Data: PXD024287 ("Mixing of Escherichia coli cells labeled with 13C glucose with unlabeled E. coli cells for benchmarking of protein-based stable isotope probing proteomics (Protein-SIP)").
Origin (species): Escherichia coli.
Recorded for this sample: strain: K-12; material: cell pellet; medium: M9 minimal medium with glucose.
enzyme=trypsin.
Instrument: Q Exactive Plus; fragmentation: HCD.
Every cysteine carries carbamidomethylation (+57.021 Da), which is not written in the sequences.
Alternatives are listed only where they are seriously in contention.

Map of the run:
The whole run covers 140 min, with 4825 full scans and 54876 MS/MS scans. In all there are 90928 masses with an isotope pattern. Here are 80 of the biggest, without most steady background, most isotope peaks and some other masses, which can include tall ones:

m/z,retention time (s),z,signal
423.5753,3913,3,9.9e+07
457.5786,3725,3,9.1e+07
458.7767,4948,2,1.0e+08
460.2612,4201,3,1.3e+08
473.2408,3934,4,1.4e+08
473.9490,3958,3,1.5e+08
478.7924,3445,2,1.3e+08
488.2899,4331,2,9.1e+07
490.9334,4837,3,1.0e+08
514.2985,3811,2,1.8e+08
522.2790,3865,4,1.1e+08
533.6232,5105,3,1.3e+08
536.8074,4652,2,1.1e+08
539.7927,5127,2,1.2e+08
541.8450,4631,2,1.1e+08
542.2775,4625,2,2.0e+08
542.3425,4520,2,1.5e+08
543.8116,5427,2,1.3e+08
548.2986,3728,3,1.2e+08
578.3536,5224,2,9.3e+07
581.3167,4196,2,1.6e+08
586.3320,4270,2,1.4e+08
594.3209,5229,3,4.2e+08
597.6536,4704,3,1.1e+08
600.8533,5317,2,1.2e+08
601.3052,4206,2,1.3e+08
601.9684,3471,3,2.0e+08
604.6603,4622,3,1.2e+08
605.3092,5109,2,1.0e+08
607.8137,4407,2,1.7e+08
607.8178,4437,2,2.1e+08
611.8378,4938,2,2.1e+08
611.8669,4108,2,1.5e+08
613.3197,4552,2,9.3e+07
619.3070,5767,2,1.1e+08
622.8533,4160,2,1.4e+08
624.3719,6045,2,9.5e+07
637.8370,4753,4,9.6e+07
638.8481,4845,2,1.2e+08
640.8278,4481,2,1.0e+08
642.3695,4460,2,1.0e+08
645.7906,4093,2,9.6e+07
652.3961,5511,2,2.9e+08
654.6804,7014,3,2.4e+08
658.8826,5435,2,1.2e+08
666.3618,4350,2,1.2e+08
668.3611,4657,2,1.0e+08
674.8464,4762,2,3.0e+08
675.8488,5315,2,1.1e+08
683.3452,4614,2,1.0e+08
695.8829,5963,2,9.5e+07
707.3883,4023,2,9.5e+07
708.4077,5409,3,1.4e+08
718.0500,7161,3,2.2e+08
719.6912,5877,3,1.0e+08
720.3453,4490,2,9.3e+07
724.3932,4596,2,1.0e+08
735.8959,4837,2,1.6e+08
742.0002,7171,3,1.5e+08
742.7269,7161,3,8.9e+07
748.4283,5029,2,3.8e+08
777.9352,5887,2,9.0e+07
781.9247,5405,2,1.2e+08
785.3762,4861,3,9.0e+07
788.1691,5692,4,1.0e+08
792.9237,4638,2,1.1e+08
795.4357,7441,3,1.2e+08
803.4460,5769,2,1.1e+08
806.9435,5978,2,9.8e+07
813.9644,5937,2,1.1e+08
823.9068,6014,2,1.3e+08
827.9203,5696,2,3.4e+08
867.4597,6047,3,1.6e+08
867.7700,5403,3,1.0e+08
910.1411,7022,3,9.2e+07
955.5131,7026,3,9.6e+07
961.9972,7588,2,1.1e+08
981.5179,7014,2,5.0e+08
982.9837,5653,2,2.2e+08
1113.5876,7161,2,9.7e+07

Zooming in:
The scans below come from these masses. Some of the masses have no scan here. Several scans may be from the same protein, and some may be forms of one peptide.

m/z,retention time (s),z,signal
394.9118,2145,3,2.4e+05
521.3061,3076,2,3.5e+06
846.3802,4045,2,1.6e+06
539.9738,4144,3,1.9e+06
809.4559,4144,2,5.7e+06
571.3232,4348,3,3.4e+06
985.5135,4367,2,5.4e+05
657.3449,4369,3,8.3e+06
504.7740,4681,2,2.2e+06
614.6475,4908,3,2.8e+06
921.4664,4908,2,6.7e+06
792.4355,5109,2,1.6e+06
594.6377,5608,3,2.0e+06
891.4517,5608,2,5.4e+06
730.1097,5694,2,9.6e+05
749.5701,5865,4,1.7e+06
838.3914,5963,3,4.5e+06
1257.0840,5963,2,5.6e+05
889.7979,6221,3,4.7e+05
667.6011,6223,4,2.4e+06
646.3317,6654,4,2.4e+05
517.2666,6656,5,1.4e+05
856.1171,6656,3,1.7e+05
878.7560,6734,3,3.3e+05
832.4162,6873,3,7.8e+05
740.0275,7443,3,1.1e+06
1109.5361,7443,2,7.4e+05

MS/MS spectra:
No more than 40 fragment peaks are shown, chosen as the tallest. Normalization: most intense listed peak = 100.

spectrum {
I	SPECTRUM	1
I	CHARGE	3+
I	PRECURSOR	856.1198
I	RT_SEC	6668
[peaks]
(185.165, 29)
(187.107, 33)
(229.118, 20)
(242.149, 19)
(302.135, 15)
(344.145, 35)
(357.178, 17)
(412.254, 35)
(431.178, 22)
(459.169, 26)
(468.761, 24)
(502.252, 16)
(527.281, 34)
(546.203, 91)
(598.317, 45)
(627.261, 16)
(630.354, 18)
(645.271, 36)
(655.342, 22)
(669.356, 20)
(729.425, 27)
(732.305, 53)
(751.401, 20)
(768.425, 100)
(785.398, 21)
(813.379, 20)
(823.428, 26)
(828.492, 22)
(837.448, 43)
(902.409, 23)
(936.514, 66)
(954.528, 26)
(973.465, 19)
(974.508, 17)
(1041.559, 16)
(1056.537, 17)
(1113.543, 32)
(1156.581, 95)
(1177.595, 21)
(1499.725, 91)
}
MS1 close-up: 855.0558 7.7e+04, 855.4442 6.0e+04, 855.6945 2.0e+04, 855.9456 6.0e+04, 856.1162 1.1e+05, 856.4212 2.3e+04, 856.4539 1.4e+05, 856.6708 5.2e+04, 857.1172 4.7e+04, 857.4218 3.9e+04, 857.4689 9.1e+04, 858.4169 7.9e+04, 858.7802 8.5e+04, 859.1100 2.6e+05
Call: LVKDYLDGVDVAEGELVVLENVR + a sodium ion in place of a proton (+21.982 Da) (site open) - 40%
Peak labels: {"1113.543": "y(20) 2+", "185.165": "a(2)", "729.425": "y(6)", "823.428": "y(15)-NH3 2+", "828.492": "y(7)", "1177.595": "y(21) 2+", "785.398": "y(21) 3+", "813.379": "b(15) 2+", "630.354": "y(5)", "974.508": "y(18) 2+"}

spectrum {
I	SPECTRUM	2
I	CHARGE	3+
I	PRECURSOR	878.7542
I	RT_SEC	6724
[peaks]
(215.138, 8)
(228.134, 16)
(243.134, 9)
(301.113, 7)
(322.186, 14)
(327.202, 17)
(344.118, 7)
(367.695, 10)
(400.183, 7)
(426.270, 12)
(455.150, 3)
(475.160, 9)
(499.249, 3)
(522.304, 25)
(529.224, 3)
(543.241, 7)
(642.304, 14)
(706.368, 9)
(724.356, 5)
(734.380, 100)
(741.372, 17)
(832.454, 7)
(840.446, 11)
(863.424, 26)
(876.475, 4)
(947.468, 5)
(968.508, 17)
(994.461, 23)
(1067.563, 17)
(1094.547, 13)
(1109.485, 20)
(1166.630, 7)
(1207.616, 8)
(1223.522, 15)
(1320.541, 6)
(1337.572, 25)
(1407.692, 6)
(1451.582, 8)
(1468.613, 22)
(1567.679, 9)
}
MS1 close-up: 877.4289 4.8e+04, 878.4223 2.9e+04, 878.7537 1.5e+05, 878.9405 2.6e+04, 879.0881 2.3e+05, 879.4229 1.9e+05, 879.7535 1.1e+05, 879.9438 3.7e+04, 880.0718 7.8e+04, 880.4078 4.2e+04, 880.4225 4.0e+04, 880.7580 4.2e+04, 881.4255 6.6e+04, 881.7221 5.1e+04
Call: LEDGQVVVQVVMNNDMEPDSIFR - 99%
Peak labels: {"734.380": "y(6)", "863.424": "y(7)", "522.304": "y(4)", "1337.572": "y(11)", "994.461": "y(8)", "1468.613": "y(12)", "1109.485": "y(9)", "1067.563": "b(10)", "327.202": "internal QVV", "968.508": "b(9)", "741.372": "b(7)", "228.134": "internal QV", "1223.522": "y(10)", "322.186": "y(2)", "642.304": "b(6)", "426.270": "internal QVVV", "840.446": "b(8)", "367.695": "y(6) 2+", "475.160": "internal MNND", "243.134": "b(2)", "1567.679": "y(13)", "215.138": "a(2)", "1451.582": "y(12)-NH3", "400.183": "internal DGQV", "1166.630": "b(11)", "344.118": "internal NND", "301.113": "internal DGQ", "543.241": "b(5)", "1320.541": "y(11)-NH3", "724.356": "b(7)-NH3"}

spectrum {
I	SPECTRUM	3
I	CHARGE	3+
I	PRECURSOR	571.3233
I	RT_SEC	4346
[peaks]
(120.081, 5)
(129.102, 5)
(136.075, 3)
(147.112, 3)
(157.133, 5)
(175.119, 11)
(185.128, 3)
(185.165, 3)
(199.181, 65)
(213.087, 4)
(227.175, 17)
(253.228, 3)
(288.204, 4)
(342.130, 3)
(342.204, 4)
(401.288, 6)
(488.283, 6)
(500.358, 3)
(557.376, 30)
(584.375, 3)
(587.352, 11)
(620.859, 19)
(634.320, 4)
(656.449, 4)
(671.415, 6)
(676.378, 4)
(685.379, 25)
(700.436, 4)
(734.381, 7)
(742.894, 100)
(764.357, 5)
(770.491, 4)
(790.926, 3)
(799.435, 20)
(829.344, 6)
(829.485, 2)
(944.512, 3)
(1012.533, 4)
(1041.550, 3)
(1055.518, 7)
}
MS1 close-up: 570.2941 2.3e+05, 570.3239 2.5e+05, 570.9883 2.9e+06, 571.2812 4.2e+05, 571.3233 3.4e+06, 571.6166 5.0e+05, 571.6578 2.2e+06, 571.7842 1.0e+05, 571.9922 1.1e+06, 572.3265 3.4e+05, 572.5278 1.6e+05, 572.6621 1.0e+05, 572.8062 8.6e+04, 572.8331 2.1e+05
Call: KALTGLSPDEIVNQVK - 90%
Peak labels: {"587.352": "y(5)", "488.283": "y(4)", "671.415": "b(7)", "129.102": "y(1)-H2O", "342.204": "y(6)-NH3 2+", "700.436": "y(6)", "1012.533": "b(10)", "147.112": "y(1)", "944.512": "y(8)", "1041.550": "y(9)", "584.375": "b(6)", "829.485": "y(7)"}
Probable co-eluting peptide: LLDEGRAGENVGVLLR/3 at m/z 570.99, with y(1) 175.119, b(2) 227.175, y(2) 288.204, y(3) 401.288, y(4) 500.358, y(5) 557.376, y(6) 656.449, y(7) 770.491, b(10) 1055.518

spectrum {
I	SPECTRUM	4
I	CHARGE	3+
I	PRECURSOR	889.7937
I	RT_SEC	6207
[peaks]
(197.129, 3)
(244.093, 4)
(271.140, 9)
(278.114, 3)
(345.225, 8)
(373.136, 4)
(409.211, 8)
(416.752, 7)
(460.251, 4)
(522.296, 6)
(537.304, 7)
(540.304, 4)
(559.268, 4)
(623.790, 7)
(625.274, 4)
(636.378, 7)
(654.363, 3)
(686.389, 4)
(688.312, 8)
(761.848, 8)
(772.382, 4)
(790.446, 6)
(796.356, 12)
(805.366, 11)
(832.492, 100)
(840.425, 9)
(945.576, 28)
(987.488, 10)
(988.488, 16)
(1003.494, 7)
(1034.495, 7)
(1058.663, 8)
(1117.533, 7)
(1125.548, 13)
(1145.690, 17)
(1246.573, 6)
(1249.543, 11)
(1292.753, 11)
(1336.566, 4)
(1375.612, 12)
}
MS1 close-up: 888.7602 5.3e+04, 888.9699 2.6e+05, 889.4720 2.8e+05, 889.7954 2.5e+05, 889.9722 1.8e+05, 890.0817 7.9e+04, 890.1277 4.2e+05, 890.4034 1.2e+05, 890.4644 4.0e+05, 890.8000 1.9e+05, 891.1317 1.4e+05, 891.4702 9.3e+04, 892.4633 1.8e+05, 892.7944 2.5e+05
Call: LGRPTEGEYNEEFSLLPVVNYLK - 99%
Peak labels: {"832.492": "y(7)", "945.576": "y(8)", "1145.690": "y(10)", "1375.612": "b(12)", "796.356": "b(14)-H2O 2+", "1292.753": "y(11)", "805.366": "b(14) 2+", "840.425": "b(8)", "688.312": "b(12) 2+", "1058.663": "y(9)", "761.848": "b(13) 2+", "416.752": "y(7) 2+", "537.304": "y(4)", "623.790": "b(11) 2+", "636.378": "y(5)", "1117.533": "b(10)", "1003.494": "b(9)", "1246.573": "b(11)", "686.389": "internal PVVNYL", "373.136": "internal NEE", "559.268": "b(10) 2+", "244.093": "internal NE", "654.363": "b(6)", "197.129": "internal PV", "278.114": "internal YN"}

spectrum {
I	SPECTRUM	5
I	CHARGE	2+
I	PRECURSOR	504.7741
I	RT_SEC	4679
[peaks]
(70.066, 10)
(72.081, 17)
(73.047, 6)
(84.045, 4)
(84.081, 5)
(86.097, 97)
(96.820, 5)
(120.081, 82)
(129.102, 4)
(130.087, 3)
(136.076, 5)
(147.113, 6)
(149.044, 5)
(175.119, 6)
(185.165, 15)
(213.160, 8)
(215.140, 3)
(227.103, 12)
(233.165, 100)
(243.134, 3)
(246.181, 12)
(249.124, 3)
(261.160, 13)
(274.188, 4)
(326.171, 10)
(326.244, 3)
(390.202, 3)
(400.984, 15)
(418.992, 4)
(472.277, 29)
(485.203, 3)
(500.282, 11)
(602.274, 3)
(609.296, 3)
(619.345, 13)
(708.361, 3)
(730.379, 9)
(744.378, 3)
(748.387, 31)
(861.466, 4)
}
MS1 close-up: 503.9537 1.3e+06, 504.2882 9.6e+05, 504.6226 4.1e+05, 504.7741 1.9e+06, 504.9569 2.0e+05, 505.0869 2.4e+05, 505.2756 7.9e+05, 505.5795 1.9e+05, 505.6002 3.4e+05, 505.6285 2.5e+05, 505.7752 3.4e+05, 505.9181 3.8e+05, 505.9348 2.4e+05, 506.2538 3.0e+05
Call: FIEFPEVK - 99%
Peak labels: {"233.165": "a(2)", "86.097": "L/I immonium", "120.081": "F immonium", "748.387": "y(6)", "472.277": "y(4)", "72.081": "V immonium", "619.345": "y(5)", "261.160": "b(2)", "246.181": "y(2)", "227.103": "internal PE", "326.171": "internal PEV", "70.066": "P immonium", "730.379": "y(6)-H2O", "147.113": "y(1)", "84.081": "K-NH3 immonium", "84.045": "E-H2O immonium", "129.102": "y(1)-H2O", "861.466": "y(7)", "390.202": "b(3)", "215.140": "internal IE-CO", "243.134": "internal IE", "130.087": "y(1)-NH3"}

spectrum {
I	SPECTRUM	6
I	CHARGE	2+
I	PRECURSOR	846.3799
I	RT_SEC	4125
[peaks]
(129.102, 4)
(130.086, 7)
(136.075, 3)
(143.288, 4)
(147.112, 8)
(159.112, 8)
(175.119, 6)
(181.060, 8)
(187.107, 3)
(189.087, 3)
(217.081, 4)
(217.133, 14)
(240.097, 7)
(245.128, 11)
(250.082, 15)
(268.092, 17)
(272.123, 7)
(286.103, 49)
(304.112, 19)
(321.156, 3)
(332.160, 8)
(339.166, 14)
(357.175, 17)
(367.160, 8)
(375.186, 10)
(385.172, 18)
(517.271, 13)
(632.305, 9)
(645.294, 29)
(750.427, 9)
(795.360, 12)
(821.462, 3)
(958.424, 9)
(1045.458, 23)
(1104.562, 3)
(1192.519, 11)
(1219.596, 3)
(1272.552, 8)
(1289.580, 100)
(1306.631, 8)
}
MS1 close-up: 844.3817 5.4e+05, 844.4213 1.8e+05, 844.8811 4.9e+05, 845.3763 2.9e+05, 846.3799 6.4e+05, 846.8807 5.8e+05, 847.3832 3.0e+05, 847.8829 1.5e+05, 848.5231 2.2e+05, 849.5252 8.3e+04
Call: ESSVPFSYYDNQQK - 99%
Peak labels: {"1289.580": "y(10)", "286.103": "b(3)-H2O", "645.294": "y(10) 2+", "1045.458": "y(8)", "304.112": "b(3)", "385.172": "b(4)-H2O", "217.133": "internal PF-CO", "517.271": "y(4)", "795.360": "y(6)", "245.128": "internal PF", "1192.519": "y(9)", "958.424": "y(7)", "632.305": "y(5)", "147.112": "y(1)", "332.160": "internal PFS", "159.112": "internal SV-CO", "1272.552": "y(10)-NH3", "130.086": "y(1)-NH3", "217.081": "b(2)", "129.102": "y(1)-H2O", "189.087": "a(2)", "187.107": "internal SV", "136.075": "Y immonium"}

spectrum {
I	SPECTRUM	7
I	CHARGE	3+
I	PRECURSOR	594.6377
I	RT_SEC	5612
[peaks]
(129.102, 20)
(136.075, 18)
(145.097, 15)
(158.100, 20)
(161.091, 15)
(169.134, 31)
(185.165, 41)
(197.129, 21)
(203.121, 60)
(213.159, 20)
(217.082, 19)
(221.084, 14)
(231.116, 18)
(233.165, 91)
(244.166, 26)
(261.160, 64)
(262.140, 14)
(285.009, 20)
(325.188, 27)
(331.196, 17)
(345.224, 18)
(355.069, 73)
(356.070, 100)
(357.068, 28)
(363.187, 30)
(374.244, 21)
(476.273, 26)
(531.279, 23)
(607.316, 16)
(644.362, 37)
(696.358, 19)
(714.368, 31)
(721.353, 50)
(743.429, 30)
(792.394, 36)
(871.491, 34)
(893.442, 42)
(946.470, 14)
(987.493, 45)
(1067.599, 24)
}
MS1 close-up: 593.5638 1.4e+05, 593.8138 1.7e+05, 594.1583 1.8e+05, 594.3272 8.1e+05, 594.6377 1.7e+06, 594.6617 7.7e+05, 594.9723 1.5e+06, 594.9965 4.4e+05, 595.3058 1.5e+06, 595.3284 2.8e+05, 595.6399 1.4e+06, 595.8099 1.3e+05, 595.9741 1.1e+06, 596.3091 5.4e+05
Call: FLIVTDEATANMLTDK - 99%
Peak labels: {"233.165": "a(2)", "261.160": "b(2)", "721.353": "y(6)", "893.442": "y(8)", "792.394": "y(7)", "363.187": "y(3)", "476.273": "y(4)", "374.244": "b(3)", "129.102": "y(1)-H2O", "607.316": "y(5)", "262.140": "y(2)", "946.470": "y(9)-H2O"}

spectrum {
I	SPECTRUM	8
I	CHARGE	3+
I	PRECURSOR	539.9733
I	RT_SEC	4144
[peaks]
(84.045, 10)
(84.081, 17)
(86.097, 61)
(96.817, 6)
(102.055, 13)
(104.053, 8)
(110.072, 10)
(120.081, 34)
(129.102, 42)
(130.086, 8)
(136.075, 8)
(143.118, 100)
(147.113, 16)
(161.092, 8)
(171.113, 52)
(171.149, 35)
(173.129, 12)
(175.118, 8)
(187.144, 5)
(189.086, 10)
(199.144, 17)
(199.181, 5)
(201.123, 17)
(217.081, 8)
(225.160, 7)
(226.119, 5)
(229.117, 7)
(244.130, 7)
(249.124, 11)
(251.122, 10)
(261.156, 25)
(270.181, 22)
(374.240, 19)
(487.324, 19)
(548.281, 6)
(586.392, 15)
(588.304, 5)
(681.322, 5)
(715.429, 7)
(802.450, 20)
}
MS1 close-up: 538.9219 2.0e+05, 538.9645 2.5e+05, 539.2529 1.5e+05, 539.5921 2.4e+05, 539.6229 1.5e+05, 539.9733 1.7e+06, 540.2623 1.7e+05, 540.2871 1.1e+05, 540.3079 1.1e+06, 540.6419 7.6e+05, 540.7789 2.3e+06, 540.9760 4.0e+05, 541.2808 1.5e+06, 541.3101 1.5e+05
Call: AVVVTSGTTSEVLLNK - 99%
Peak labels: {"143.118": "a(2)", "86.097": "L/I immonium", "171.113": "b(2)", "129.102": "y(1)-H2O", "171.149": "internal VV-CO", "261.156": "y(2)", "270.181": "b(3)", "487.324": "y(4)", "374.240": "y(3)", "199.144": "internal VV", "201.123": "internal VT", "84.081": "K-NH3 immonium", "147.113": "y(1)", "586.392": "y(5)", "102.055": "E immonium", "173.129": "internal VT-CO", "84.045": "E-H2O immonium", "189.086": "internal TS", "130.086": "y(1)-NH3", "161.092": "internal TS-CO", "217.081": "internal SE", "229.117": "internal EV", "715.429": "y(6)", "244.130": "y(2)-NH3"}

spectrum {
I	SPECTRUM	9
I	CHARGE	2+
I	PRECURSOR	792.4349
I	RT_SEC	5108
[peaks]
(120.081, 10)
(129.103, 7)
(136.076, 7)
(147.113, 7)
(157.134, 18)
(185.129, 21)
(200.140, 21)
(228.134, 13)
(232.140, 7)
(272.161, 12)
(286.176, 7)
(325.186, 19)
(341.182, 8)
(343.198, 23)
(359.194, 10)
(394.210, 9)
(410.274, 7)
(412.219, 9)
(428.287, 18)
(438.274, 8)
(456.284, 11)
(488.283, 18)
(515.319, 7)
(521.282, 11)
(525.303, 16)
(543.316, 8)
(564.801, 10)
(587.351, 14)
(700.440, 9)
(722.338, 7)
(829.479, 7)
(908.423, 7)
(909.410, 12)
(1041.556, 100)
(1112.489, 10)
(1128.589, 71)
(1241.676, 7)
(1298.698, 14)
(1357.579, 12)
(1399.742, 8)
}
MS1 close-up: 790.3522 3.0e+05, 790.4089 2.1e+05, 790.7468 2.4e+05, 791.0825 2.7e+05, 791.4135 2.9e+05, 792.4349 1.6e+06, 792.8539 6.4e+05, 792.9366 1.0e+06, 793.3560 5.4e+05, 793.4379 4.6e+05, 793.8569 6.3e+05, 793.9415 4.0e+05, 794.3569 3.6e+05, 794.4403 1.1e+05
Relative to scan 3, this peptide measures about 128.09 Da lighter. The peaks in common include scan 3's y(1), y(4), y(5), y(6), y(7) and y(9). Shifted by that mass: scan 3's b(6) to 456.284 (b(5) here), b(7) to 543.316 (b(6) here).
Call: ALTGLSPDEIVNQVK - 99%
Peak labels: {"1041.556": "y(9)", "1128.589": "y(10)", "343.198": "b(4)", "185.129": "b(2)", "200.140": "internal QV-CO", "325.186": "b(4)-H2O", "157.134": "a(2)", "488.283": "y(4)", "428.287": "a(5)", "525.303": "b(6)-H2O", "587.351": "y(5)", "1298.698": "y(12)", "228.134": "internal QV", "272.161": "internal LTG", "456.284": "b(5)", "521.282": "y(9) 2+", "359.194": "internal TGLS", "564.801": "y(10) 2+", "700.440": "y(6)", "543.316": "b(6)", "438.274": "b(5)-H2O", "1399.742": "y(13)", "829.479": "y(7)", "147.113": "y(1)", "515.319": "a(6)", "1241.676": "y(11)", "286.176": "b(3)", "129.103": "y(1)-H2O"}

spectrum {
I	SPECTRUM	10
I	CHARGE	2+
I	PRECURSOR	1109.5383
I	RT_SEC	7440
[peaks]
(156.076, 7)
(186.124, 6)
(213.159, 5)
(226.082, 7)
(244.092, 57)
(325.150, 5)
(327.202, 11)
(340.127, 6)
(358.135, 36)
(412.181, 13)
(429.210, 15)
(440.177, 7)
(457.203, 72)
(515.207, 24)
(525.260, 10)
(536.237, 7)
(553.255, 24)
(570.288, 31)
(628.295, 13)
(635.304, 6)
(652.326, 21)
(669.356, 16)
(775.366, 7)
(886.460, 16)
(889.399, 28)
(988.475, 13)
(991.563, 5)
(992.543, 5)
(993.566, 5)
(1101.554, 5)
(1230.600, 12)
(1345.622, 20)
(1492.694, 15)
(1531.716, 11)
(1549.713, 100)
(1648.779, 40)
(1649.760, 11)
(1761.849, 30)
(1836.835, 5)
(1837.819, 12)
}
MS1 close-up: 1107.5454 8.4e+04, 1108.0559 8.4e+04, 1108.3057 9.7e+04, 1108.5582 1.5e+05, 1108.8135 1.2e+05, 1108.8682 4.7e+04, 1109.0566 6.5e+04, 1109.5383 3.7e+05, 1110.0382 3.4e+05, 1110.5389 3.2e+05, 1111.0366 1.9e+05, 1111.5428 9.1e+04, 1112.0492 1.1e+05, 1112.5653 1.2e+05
Call: NENVLVGFDELVNFITEEH - 99%
Peak labels: {"1549.713": "y(13)", "457.203": "b(4)", "244.092": "b(2)", "1648.779": "y(14)", "358.135": "b(3)", "570.288": "b(5)", "1761.849": "y(15)", "889.399": "y(7)", "553.255": "b(5)-NH3", "515.207": "y(4)", "652.326": "b(6)-NH3", "1345.622": "y(11)", "669.356": "b(6)", "1492.694": "y(12)", "429.210": "a(4)", "628.295": "y(5)", "988.475": "b(9)", "1230.600": "b(11)", "327.202": "internal NVL", "1531.716": "y(13)-H2O", "775.366": "y(6)", "440.177": "b(4)-NH3", "226.082": "b(2)-H2O", "156.076": "y(1)", "340.127": "b(3)-H2O", "213.159": "internal VL", "1101.554": "y(9)"}

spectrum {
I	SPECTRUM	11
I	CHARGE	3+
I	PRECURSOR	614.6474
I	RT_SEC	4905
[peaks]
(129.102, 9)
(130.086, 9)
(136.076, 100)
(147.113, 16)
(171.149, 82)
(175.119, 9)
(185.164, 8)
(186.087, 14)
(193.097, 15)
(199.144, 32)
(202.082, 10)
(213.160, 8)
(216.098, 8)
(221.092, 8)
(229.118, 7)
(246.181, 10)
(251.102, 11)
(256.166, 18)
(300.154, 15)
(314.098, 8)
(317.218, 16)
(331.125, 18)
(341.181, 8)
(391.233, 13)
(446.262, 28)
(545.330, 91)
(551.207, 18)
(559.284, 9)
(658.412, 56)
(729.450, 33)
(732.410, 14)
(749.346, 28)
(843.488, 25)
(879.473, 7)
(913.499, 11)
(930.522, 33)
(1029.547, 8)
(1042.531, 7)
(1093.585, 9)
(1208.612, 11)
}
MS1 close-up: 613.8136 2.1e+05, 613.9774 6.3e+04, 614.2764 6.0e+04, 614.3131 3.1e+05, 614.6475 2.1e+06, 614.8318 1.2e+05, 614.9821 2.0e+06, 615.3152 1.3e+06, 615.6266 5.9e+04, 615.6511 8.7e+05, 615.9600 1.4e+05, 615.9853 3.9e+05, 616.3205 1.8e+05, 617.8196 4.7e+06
Call: VVGYSQDYSNAIVEAVK - 99%
Peak labels: {"136.076": "Y immonium", "545.330": "y(5)", "171.149": "a(2)", "658.412": "y(6)", "729.450": "y(7)", "930.522": "y(9)", "199.144": "b(2)", "749.346": "b(7)", "446.262": "y(4)", "843.488": "y(8)", "256.166": "b(3)", "331.125": "internal SQD", "317.218": "y(3)", "147.113": "y(1)", "193.097": "internal GY-CO", "300.154": "internal VEA", "186.087": "internal NA", "913.499": "y(9)-NH3", "251.102": "internal YS", "1208.612": "y(11)", "202.082": "internal SN", "246.181": "y(2)", "130.086": "y(1)-NH3", "1093.585": "y(10)", "129.102": "y(1)-H2O", "185.164": "internal IV-CO", "216.098": "internal SQ", "213.160": "internal IV", "221.092": "internal GY", "229.118": "internal VE"}

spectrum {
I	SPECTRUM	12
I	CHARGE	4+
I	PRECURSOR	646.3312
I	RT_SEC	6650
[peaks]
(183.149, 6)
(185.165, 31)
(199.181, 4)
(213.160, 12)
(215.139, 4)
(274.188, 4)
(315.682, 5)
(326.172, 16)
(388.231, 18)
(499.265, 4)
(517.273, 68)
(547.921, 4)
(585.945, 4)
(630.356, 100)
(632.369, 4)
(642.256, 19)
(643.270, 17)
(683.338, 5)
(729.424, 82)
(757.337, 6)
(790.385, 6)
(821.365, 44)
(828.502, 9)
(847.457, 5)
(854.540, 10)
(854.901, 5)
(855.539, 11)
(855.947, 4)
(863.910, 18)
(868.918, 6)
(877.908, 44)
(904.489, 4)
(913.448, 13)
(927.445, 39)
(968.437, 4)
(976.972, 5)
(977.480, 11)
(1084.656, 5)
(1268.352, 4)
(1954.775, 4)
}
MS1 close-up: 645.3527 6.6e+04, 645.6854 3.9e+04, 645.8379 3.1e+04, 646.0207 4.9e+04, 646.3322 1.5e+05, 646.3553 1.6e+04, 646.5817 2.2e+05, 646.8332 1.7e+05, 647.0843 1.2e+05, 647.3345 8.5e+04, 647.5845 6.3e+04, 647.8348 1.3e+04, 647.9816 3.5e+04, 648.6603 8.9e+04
Call: LVKDYLDGVDVAEGELVVLENVR and a calcium ion in place of two protons (+37.947 Da), position not fixed by the fragments - 90%
Peak labels: {"630.356": "y(5)", "729.424": "y(6)", "517.273": "y(4)", "821.365": "b(15) 2+", "877.908": "b(16) 2+", "927.445": "b(17) 2+", "185.165": "a(2)", "388.231": "y(3)", "213.160": "b(2)", "977.480": "b(18) 2+ isotope", "790.385": "y(14) 2+", "683.338": "y(12) 2+", "315.682": "y(5) 2+", "976.972": "b(18) 2+", "847.457": "b(7)", "499.265": "y(4)-H2O", "274.188": "y(2)"}

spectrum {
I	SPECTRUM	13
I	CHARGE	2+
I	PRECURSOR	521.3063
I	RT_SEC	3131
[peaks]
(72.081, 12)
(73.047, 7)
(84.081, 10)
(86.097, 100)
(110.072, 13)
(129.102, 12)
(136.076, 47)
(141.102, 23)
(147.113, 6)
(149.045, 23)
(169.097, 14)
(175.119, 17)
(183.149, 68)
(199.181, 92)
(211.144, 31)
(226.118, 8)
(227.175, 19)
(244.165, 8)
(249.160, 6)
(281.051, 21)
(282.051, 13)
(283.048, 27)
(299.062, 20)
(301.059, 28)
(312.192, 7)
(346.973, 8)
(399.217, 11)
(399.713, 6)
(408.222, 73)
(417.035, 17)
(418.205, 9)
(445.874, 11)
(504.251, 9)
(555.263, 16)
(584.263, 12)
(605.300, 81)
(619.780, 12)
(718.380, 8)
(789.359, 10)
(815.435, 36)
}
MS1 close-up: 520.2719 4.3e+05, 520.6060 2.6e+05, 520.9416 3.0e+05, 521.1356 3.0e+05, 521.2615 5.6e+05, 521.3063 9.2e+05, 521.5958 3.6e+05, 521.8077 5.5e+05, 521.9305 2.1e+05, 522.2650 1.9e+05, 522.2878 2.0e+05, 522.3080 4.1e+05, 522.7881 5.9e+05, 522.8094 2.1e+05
Call: LIPITSQNR - 99%
Peak labels: {"86.097": "L/I immonium", "199.181": "a(2)", "605.300": "y(5)", "408.222": "y(7) 2+", "183.149": "internal IP-CO", "815.435": "y(7)", "211.144": "internal IP", "227.175": "b(2)", "175.119": "y(1)", "399.217": "y(7)-H2O 2+", "504.251": "y(4)", "718.380": "y(6)", "312.192": "internal PIT", "399.713": "y(7)-NH3 2+"}

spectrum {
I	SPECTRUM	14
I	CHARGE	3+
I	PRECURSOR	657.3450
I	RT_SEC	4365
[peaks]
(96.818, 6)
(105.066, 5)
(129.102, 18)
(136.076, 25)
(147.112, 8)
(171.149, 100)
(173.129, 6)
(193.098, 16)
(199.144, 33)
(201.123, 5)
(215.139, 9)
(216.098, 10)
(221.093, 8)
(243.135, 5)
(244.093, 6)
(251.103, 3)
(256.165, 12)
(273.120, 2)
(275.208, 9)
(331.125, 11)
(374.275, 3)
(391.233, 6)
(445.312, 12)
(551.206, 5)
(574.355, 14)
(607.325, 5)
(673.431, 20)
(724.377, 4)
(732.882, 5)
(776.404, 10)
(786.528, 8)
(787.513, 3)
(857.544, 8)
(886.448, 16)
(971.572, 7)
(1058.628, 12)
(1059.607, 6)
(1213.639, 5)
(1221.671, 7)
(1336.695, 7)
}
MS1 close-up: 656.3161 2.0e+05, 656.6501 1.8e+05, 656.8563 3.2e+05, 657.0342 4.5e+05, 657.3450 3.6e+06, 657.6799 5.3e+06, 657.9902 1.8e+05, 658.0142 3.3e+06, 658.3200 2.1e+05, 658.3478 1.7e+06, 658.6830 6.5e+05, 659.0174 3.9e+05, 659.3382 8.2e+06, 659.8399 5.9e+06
Against scan 11, this peptide measures about 128.09 Da heavier. Shared peaks include that scan's b(2), b(3) and y(1). Moved by the same mass: scan 11's y(2) to 374.275 (y(3) here), y(3) to 445.312 (y(4) here), y(4) to 574.355 (y(5) here), y(5) to 673.431 (y(6) here), y(7) to 857.544 (y(8) here).
Call: VVGYSQDYSNAIVEAVKK - 99%
Peak labels: {"171.149": "a(2)", "199.144": "b(2)", "136.076": "Y immonium", "673.431": "y(6)", "129.102": "y(1)-H2O", "193.098": "internal GY-CO", "886.448": "y(16) 2+", "574.355": "y(5)", "256.165": "b(3)", "1058.628": "y(10)", "445.312": "y(4)", "331.125": "internal SQD", "776.404": "y(14) 2+", "216.098": "internal SQ", "275.208": "y(2)", "857.544": "y(8)", "221.093": "internal GY", "147.112": "y(1)", "1336.695": "y(12)", "1221.671": "y(11)", "971.572": "y(9)", "244.093": "internal QD", "732.882": "y(13) 2+", "724.377": "y(13)-NH3 2+", "251.103": "internal YS", "374.275": "y(3)", "273.120": "internal SNA"}

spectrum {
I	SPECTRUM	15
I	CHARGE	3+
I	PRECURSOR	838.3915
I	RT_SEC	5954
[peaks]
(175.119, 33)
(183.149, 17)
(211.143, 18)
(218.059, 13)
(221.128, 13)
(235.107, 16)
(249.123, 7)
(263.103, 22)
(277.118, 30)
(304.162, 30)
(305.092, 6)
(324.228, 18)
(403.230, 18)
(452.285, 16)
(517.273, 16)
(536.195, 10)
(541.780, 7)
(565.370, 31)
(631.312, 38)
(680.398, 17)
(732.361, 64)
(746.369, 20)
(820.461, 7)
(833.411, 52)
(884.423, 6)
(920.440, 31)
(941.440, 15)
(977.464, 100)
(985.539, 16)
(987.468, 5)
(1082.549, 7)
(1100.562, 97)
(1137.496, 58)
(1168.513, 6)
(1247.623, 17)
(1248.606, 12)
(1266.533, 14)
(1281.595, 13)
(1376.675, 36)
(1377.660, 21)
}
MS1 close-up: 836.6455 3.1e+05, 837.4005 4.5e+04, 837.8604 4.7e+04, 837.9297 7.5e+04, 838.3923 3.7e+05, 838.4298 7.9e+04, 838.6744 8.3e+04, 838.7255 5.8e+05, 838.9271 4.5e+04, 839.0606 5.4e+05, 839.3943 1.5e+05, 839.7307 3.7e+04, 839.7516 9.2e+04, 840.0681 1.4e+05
Call: IPLLQN[Deamidated]GTFDFECGSTTNNVER - 98%
Peak labels: {"977.464": "y(9)", "1100.562": "b(10)", "732.361": "y(6)", "1137.496": "y(10)", "833.411": "y(7)", "631.312": "y(5)", "1376.675": "b(12)", "175.119": "y(1)", "565.370": "b(5)", "920.440": "y(8)", "304.162": "y(2)", "277.118": "internal FE", "263.103": "internal FD", "324.228": "b(3)", "403.230": "y(3)", "211.143": "b(2)", "183.149": "a(2)", "1247.623": "b(11)", "680.398": "b(6)", "985.539": "b(9)", "452.285": "internal PLLQ", "235.107": "internal FD-CO", "517.273": "y(4)", "1266.533": "y(11)", "218.059": "internal CG", "221.128": "internal TF-CO", "249.123": "internal TF", "820.461": "b(8)-H2O", "1082.549": "b(10)-H2O", "305.092": "internal CGS"}

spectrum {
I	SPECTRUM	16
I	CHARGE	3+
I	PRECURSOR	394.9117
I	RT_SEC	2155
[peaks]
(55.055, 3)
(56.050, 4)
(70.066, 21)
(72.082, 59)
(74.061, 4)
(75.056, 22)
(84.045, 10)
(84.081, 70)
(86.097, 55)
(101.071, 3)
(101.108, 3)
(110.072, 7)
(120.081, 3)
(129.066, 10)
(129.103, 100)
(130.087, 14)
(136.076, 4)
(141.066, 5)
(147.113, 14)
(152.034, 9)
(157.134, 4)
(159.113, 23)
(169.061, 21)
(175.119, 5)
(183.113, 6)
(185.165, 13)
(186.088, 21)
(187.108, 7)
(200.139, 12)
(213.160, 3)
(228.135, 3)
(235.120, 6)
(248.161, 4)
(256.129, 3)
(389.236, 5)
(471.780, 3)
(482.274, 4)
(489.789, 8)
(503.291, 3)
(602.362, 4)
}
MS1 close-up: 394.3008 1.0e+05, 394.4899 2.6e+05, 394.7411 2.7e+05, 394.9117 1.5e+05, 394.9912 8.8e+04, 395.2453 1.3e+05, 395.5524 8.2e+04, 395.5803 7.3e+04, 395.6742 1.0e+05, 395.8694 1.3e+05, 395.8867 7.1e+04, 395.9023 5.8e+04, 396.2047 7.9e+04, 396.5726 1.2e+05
Call: KLNKPDLQVK - 60%
Peak labels: {"129.103": "y(1)-H2O", "84.081": "K-NH3 immonium", "72.082": "V immonium", "86.097": "L/I immonium", "70.066": "P immonium", "147.113": "y(1)", "130.087": "y(1)-NH3", "84.045": "Q-NH3 immonium", "389.236": "precursor-NH3 3+", "74.061": "y(1) 2+", "602.362": "y(5)", "101.071": "Q immonium", "101.108": "a(1)"}

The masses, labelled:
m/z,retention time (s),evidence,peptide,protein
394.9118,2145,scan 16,KLNKPDLQVK (uncertain),"gltI, if the peptide is right"
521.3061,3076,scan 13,LIPITSQNR,gltI
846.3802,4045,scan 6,ESSVPFSYYDNQQK,gltI
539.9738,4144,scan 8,AVVVTSGTTSEVLLNK,gltI
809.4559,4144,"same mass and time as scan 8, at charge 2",AVVVTSGTTSEVLLNK,gltI
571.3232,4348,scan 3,KALTGLSPDEIVNQVK,nuoF
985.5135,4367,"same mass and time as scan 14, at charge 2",VVGYSQDYSNAIVEAVKK,gltI
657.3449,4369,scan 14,VVGYSQDYSNAIVEAVKK,gltI
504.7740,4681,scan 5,FIEFPEVK,wbbK
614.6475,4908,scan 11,VVGYSQDYSNAIVEAVK,gltI
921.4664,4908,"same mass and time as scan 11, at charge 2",VVGYSQDYSNAIVEAVK,gltI
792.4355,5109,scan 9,ALTGLSPDEIVNQVK,nuoF
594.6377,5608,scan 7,FLIVTDEATANMLTDK,ygfZ
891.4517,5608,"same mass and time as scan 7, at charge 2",FLIVTDEATANMLTDK,ygfZ
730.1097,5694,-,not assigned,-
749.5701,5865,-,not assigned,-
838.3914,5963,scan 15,IPLLQN[Deamidated]GTFDFECGSTTNNVER,gltI
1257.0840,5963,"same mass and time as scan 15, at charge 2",IPLLQN[Deamidated]GTFDFECGSTTNNVER,gltI
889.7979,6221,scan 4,LGRPTEGEYNEEFSLLPVVNYLK,pgk
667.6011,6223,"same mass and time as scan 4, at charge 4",LGRPTEGEYNEEFSLLPVVNYLK,pgk
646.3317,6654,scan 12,LVKDYLDGVDVAEGELVVLENVR with a calcium ion in place of two protons (+37.947 Da); the site is not settled,pgk
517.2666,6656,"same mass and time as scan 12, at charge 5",LVKDYLDGVDVAEGELVVLENVR with a calcium ion in place of two protons (+37.947 Da) (unlocalised),pgk
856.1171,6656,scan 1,LVKDYLDGVDVAEGELVVLENVR + a sodium ion in place of a proton (+21.982 Da) (site open) (only a guess),"pgk, if the peptide is right"
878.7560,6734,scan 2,LEDGQVVVQVVMNNDMEPDSIFR,ygfZ
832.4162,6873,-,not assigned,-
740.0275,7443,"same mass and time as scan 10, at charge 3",NENVLVGFDELVNFITEEH,wbbK
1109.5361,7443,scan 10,NENVLVGFDELVNFITEEH,wbbK

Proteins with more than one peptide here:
- Scans 2 and 7: 2 peptides of tRNA-modifying protein YgfZ (ygfZ, P0ADE8). These scans cover residues 161-176 and 285-307 of its 326 residues.
- Scans 3 and 9: 2 peptides of NADH-quinone oxidoreductase subunit F (nuoF, P31979). These scans cover residues 40-55 of its 445 residues.
- Scans 4 and 12: 2 peptides of Phosphoglycerate kinase (pgk, Q8XD03). These scans cover residues 60-82 and 91-113 of its 387 residues. Scan 1 may belong here too.
- Scans 5 and 10: 2 peptides of Putative glycosyltransferase WbbK (wbbK, P37751). These scans cover residues 56-63 and 354-372 of its 372 residues.
- Scans 6, 8, 11, 13, 14 and 15: 6 peptides of Glutamate/aspartate import solute-binding protein (gltI, P37902). These scans cover residues 48-79, 90-120 and 155-170 of its 302 residues. Scan 16 may belong here too.